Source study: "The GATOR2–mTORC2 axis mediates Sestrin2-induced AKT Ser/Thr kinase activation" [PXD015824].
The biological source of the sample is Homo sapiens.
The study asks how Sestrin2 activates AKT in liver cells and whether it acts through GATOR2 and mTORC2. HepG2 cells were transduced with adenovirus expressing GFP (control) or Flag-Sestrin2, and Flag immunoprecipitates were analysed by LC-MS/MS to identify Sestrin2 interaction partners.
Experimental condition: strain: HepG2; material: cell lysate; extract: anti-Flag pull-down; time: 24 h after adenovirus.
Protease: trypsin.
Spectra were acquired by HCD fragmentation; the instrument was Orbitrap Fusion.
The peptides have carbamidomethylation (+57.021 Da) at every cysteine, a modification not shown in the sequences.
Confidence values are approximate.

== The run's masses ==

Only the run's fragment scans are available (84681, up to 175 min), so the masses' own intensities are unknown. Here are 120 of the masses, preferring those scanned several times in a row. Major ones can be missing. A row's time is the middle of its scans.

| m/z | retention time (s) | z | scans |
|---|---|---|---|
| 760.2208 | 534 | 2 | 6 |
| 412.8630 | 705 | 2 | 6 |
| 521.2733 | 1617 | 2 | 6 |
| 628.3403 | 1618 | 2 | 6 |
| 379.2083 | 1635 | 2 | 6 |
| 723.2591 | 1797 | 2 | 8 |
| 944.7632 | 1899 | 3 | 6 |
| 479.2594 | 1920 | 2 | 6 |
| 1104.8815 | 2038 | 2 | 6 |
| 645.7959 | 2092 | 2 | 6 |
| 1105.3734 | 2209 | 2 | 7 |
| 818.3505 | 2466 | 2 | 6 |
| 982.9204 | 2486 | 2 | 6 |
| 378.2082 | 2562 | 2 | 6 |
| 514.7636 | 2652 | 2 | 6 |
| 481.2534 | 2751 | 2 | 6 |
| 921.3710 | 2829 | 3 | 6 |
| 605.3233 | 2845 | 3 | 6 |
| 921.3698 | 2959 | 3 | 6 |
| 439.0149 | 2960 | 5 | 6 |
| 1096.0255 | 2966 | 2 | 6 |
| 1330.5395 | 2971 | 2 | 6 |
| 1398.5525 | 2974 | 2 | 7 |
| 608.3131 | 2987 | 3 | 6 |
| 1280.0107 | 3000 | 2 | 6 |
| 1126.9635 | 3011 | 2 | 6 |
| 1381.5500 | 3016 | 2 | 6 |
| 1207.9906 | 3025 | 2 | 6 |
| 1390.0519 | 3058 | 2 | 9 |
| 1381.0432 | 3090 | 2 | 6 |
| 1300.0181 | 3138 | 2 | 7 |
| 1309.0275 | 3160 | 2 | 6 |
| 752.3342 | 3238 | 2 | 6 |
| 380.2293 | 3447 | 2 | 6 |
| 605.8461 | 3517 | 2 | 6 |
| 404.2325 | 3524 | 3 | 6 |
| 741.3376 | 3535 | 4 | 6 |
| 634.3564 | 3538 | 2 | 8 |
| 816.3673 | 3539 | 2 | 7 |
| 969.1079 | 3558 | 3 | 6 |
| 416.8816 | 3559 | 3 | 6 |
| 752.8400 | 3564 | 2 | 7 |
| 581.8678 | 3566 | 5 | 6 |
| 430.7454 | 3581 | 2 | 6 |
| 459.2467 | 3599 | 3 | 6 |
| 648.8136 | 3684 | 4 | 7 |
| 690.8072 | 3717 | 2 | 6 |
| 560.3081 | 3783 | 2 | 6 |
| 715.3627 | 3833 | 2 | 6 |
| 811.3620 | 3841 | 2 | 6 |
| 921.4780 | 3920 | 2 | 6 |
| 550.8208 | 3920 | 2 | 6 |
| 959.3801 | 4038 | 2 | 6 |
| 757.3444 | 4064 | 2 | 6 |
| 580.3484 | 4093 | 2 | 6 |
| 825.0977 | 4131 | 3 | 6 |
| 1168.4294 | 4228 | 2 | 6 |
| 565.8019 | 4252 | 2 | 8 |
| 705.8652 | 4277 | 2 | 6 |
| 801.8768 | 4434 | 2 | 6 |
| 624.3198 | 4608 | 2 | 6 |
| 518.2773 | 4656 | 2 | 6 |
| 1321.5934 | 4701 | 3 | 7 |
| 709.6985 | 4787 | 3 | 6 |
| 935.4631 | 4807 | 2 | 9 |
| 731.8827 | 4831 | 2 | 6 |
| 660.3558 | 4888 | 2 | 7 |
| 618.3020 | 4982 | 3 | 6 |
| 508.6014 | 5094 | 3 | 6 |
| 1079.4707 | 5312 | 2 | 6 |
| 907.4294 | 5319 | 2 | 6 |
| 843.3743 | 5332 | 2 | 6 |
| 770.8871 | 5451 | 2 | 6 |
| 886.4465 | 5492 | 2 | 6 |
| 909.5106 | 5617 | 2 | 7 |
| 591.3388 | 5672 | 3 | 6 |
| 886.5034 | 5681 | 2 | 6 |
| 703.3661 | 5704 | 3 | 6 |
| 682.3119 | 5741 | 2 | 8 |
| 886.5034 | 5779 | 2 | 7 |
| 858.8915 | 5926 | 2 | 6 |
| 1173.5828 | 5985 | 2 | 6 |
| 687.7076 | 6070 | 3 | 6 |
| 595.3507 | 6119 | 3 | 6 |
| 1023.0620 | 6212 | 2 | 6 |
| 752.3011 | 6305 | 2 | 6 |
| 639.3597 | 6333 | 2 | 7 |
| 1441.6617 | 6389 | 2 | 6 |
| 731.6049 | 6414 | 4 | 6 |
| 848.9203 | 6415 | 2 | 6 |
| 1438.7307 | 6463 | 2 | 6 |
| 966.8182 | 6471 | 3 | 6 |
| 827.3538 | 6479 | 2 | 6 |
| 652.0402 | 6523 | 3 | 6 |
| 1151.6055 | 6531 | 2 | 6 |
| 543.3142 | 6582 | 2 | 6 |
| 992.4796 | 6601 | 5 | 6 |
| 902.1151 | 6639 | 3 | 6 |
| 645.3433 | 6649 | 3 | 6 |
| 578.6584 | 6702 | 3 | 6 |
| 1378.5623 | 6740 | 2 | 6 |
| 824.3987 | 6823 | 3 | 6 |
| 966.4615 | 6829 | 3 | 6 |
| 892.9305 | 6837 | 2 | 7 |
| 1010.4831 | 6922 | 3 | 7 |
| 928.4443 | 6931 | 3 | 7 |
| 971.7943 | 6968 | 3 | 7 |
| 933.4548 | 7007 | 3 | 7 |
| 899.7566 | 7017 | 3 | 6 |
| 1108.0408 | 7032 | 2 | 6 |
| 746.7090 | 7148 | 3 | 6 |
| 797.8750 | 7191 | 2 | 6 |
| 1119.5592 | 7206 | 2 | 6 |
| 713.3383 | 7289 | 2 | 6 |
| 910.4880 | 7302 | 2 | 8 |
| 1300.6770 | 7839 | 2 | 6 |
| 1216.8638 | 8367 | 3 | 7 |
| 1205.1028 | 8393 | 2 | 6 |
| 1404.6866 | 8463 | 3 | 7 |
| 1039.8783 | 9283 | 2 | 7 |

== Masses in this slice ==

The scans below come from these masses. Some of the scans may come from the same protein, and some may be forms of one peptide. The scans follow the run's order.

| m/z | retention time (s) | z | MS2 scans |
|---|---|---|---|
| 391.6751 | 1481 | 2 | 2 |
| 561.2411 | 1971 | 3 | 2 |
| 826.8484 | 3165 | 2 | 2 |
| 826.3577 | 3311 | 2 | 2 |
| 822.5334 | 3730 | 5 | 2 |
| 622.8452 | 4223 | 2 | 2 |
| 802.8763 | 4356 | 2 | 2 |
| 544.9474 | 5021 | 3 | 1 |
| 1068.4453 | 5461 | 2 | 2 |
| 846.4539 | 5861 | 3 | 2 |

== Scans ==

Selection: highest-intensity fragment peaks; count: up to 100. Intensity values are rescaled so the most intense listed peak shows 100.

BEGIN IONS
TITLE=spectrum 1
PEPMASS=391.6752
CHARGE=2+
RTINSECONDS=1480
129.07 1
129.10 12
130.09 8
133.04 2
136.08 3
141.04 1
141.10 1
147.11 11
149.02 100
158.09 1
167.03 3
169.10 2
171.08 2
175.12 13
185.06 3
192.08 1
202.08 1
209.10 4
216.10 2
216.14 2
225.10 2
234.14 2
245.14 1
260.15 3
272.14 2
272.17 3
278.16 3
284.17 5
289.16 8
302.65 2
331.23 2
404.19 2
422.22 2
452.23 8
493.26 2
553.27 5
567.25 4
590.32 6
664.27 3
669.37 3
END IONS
Assignments: y1 175.12, y3 289.16, y4 452.23, y5 567.25, b2 216.10, y1-17 158.09, y3-17 272.14, Imm-Y 136.08
Top candidate: SQDYGGR
Assignment confidence: tentative, 60%
Could also be: n/a

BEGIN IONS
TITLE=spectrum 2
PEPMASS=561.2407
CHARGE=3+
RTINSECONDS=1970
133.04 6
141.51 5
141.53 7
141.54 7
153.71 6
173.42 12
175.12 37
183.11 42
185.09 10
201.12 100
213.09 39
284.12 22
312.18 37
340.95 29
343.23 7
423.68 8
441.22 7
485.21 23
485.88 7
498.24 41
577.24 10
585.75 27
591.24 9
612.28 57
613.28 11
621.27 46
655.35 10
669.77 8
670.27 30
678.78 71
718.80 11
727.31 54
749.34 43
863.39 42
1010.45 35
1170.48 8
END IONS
Assignments: y1 175.12, y2 312.18, y3 441.22, y4 498.24, y5 612.28, y6 749.34, y7 863.39, y8 1010.45, y9 1170.48, y9^2 585.75, y10^2 621.27, y11^2 678.78, y12^2 727.31, y12^3 485.21, y7-17^2 423.68, y9-17^2 577.24, y11-18^2 669.77, y11-17^2 670.27, y12-17^2 718.80, a2 201.12, PD-28 internal 185.09, PD internal 213.09, PDA internal 284.12, Imm-C(cam) 133.04
Top candidate: EVPDACFNHNGEHR
Assignment confidence: firm, 99%
Could also be: n/a

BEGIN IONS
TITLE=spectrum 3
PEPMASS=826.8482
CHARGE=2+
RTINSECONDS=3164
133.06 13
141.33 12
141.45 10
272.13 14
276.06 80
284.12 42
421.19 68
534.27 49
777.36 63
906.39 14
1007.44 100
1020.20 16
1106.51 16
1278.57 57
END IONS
Assignments: y3 421.19, y4 534.27, y6 777.36, y7 906.39, y8 1007.44, y9 1106.51, y11 1278.57, b2 276.06, VGD internal 272.13
Top candidate: DCVGDVTEN(deam)QICNK
Assignment confidence: fair, 70%
Could also be: DCVGDVTENQ(deam)ICNK [speculative, 25%]

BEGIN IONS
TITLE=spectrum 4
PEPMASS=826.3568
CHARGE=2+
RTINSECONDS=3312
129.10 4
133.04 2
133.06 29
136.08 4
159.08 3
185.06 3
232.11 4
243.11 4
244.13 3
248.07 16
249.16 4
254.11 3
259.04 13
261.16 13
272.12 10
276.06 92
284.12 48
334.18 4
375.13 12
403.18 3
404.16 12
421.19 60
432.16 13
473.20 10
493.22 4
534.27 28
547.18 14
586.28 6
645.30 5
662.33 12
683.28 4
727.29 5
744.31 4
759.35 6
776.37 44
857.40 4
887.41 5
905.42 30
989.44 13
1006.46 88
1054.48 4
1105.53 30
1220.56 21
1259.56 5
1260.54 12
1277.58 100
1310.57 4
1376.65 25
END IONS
Assignments: y2 261.16, y3 421.19, y4 534.27, y5 662.33, y6 776.37, y7 905.42, y8 1006.46, y9 1105.53, y10 1220.56, y11 1277.58, y12 1376.65, b2 276.06, b3 375.13, b4 432.16, b5 547.18, y1-18 129.10, y2-17 244.13, y3-18 403.18, y3-17 404.16, y5-17 645.30, y6-17 759.35, y7-18 887.41, y8-17 989.44, y11-18 1259.56, y11-17 1260.54, a2 248.07, NQ internal 243.11, VGD internal 272.12, TENQ internal 473.20, Imm-C(cam) 133.04
Top candidate: DCVGDVTENQICNK
Assignment confidence: firm, 99%
Could also be: n/a

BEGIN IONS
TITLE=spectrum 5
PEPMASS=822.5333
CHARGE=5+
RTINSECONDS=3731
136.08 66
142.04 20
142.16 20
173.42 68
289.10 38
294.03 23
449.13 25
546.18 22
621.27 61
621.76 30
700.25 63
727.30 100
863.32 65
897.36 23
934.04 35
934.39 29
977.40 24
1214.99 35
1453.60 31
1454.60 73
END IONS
Assignments: y10^2 621.27, y12 1453.60, y12^2 727.30, b3 289.10, b4 449.13, b5 546.18, b7 700.25, b8 863.32, Imm-Y 136.08
Top candidate: CGACPPGYSGN(deam)GIQCTDVDECKEVPDACFNHNGEHR
Assignment confidence: speculative, 35%
Could also be: n/a

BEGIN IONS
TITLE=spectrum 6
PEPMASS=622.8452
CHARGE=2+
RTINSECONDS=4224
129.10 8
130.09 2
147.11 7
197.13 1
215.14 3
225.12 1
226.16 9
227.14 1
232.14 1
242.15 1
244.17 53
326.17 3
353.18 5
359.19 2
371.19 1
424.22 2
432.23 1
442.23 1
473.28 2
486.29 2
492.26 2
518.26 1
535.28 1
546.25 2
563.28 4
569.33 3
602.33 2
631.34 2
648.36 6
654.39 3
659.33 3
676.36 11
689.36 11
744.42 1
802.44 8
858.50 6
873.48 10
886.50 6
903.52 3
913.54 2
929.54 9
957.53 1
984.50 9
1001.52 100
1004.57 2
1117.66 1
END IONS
Assignments: y1 147.11, y2 244.17, y3 359.19, y5 569.33, b3 432.23, b4 563.28, b5 676.36, b7 886.50, b8 1001.52, y1-18 129.10, y1-17 130.09, y2-18 226.16, y2-17 227.14, b4-17 546.25, b5-17 659.33, b8-17 984.50, b8-18^2 492.26, a4 535.28, a5 648.36, a7 858.50, PLD internal 326.17
Top candidate: RFQMIPLDPK
Assignment confidence: firm, 99%
Could also be: n/a

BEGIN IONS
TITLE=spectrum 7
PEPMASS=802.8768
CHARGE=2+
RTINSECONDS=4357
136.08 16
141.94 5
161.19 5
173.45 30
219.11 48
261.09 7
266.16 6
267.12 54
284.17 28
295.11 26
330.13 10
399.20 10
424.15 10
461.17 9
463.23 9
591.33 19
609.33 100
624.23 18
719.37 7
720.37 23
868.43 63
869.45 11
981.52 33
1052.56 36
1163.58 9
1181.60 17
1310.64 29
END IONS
Assignments: y2 284.17, y3 399.20, y5 609.33, y7 868.43, y8 981.52, y9 1052.56, y10 1181.60, y11 1310.64, b2 295.11, b3 424.15, b5 624.23, y2-18 266.16, y5-18 591.33, y6-18 719.37, y6-17 720.37, y10-18 1163.58, a2 267.12, ME internal 261.09, EEA internal 330.13, MEEA internal 461.17, PLDH internal 463.23, Imm-Y 136.08
Top candidate: YMEEAIMQPLDHK
Assignment confidence: firm, 99%
Could also be: n/a

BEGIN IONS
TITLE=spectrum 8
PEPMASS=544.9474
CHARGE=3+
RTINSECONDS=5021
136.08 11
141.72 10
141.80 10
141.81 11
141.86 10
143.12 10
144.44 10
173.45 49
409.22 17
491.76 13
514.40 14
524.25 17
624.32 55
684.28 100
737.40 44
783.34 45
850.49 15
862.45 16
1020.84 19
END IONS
Assignments: y3 409.22, y4 524.25, y5 684.28, y6 783.34, b5 624.32, b6 737.40, b7 850.49, Imm-Y 136.08
Top candidate: LLHEMILVCDAYR
Assignment confidence: firm, 99%
Could also be: n/a

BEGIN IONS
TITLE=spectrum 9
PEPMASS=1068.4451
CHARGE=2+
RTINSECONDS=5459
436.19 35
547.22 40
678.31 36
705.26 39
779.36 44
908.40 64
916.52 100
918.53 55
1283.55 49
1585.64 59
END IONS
Assignments: y3 436.19, y5 678.31, y6 779.36, y7 908.40, y10 1283.55, y13 1585.64, y4-18 547.22, b7-17 705.26
Top candidate: YGGCLGNMNNFETLEECK
Assignment confidence: good, 90%
Could also be: n/a

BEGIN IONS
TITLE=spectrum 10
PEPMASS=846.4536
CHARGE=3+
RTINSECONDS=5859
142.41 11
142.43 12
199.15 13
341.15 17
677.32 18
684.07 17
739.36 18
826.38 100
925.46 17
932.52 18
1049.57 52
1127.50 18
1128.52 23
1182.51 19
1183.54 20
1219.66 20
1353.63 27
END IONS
Assignments: y8 932.52, y11 1219.66, b2 199.15, b10 1049.57
Top candidate: VVVTVHGEIDPATGMVMNLADLKK
Assignment confidence: tentative, 60%
Could also be: n/a

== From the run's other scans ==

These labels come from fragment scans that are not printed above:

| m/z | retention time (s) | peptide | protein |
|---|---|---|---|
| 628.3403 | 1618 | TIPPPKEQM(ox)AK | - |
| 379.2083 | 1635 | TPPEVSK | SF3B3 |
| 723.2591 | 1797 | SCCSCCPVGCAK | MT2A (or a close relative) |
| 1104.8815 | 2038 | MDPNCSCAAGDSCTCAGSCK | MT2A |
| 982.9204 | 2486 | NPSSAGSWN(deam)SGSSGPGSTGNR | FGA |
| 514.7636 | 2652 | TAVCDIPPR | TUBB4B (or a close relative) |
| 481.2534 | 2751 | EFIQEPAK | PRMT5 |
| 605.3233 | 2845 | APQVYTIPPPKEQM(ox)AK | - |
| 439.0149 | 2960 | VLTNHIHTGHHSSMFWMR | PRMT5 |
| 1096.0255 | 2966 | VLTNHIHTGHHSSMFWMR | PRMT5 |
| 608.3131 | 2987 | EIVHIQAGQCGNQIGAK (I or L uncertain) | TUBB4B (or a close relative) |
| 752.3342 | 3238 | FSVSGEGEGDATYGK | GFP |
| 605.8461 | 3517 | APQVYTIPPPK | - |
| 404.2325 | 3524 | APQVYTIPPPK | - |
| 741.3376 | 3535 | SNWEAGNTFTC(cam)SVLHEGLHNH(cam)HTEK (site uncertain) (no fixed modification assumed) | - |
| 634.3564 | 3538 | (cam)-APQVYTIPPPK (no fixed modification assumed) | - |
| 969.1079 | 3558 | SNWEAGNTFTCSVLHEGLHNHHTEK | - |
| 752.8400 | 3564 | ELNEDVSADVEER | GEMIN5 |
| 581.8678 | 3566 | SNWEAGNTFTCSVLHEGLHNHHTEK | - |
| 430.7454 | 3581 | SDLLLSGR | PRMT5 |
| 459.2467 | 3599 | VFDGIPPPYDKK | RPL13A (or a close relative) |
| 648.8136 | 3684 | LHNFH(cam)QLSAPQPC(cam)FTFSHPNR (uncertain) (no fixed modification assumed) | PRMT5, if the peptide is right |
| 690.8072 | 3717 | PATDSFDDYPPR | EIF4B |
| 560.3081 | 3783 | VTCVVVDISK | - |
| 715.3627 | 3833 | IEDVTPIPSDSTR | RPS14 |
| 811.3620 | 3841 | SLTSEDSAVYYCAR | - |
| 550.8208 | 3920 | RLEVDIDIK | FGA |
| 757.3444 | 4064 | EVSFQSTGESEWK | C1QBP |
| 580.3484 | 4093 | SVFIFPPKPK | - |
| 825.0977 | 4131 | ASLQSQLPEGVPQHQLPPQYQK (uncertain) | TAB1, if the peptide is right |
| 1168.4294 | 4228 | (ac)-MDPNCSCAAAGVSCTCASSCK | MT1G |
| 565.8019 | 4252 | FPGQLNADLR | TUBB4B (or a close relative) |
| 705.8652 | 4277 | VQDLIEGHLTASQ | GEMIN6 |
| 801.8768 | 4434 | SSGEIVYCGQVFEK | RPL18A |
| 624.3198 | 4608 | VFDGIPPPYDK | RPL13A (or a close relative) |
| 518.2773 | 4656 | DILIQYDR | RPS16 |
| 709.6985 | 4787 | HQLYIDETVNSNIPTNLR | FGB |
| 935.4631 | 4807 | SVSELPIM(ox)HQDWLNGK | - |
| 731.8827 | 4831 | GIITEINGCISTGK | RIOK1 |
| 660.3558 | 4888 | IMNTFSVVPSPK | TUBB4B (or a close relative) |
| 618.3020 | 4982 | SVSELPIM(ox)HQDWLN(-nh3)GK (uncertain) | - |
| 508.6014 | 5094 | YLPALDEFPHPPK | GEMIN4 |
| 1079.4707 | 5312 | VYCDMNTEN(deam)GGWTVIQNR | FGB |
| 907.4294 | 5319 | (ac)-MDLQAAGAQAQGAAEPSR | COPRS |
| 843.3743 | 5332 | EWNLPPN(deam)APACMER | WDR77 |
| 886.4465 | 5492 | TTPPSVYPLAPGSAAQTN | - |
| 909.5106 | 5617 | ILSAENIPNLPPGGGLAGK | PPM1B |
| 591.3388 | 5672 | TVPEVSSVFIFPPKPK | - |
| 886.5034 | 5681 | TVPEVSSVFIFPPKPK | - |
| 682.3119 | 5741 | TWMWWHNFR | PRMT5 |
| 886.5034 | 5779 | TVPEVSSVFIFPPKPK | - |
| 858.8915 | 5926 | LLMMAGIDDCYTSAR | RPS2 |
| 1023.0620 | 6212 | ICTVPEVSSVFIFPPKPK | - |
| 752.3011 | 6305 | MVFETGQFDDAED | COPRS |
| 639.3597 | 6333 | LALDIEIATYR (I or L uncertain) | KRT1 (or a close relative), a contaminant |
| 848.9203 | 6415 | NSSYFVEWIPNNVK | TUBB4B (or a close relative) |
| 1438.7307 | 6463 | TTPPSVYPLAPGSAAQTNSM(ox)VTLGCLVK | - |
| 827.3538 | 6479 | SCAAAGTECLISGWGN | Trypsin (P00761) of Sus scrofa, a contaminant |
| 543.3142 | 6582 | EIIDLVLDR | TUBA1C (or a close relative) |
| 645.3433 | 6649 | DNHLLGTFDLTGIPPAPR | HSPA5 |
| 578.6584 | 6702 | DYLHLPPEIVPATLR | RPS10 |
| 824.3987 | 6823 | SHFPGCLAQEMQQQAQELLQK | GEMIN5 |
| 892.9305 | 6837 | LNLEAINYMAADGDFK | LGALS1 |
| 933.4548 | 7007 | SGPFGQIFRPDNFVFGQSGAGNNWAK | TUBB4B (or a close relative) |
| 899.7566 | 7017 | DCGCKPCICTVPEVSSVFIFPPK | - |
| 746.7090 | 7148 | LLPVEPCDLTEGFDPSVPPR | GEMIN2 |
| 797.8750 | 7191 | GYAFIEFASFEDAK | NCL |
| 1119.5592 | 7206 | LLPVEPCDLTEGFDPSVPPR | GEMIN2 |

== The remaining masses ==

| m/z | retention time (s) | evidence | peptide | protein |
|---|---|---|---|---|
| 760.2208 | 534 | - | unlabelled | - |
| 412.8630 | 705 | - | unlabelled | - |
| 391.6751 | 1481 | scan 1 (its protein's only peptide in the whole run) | SQDYGGR (uncertain) | KCNK9, if the peptide is right (rests on one peptide) |
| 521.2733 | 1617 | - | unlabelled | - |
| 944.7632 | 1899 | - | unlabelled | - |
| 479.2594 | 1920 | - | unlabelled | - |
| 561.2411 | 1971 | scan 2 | EVPDACFNHNGEHR | THBS1 |
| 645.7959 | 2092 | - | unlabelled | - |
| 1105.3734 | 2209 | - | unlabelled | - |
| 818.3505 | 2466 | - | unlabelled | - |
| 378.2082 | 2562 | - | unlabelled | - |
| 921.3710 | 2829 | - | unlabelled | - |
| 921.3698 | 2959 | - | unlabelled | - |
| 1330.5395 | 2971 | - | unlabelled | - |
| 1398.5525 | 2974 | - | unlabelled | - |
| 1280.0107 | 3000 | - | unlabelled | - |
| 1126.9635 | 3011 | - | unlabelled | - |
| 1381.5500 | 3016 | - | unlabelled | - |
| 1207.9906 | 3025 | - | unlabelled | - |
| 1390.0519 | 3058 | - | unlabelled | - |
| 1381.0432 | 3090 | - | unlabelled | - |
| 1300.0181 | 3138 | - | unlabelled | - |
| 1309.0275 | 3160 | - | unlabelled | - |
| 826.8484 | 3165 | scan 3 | DCVGDVTEN(deam)QICNK (site uncertain) | THBS1 |
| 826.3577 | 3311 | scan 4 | DCVGDVTENQICNK | THBS1 |
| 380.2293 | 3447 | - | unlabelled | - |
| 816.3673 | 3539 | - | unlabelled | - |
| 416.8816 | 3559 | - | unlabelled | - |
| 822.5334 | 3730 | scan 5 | CGACPPGYSGN(deam)GIQCTDVDECKEVPDACFNHNGEHR (only a guess) | THBS1, if the peptide is right |
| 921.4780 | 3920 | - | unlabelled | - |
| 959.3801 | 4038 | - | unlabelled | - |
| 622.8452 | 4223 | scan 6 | RFQMIPLDPK | THBS1 |
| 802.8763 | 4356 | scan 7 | YMEEAIMQPLDHK | PTS |
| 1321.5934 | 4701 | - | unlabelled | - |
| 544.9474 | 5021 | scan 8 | LLHEMILVCDAYR | COPB1 |
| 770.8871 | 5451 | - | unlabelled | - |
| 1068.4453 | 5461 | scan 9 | YGGCLGNMNNFETLEECK | TFPI |
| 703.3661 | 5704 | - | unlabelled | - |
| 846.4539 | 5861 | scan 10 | VVVTVHGEIDPATGMVMNLADLKK (uncertain) | PTS, if the peptide is right |
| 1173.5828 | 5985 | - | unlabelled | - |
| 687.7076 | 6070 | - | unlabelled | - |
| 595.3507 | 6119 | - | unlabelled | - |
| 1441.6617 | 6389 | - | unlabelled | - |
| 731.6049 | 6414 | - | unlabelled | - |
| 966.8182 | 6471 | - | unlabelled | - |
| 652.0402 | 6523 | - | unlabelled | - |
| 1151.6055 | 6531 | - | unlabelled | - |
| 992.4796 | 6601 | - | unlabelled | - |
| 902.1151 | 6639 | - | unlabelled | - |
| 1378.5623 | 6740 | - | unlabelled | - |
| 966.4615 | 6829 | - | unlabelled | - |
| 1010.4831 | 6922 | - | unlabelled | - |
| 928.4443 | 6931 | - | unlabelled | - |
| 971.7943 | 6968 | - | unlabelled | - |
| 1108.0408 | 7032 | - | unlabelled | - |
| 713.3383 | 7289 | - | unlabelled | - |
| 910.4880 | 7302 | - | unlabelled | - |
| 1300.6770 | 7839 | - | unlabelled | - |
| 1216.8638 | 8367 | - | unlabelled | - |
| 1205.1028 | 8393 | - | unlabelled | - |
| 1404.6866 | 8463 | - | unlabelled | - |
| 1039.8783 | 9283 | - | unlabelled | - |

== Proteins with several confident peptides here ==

- Scans 2, 3, 4 and 6: 3 peptides of Thrombospondin-1 (THBS1, P07996). These scans cover residues 530-543, 594-607 and 959-968 of its 1170 residues. Scan 5 may belong here too.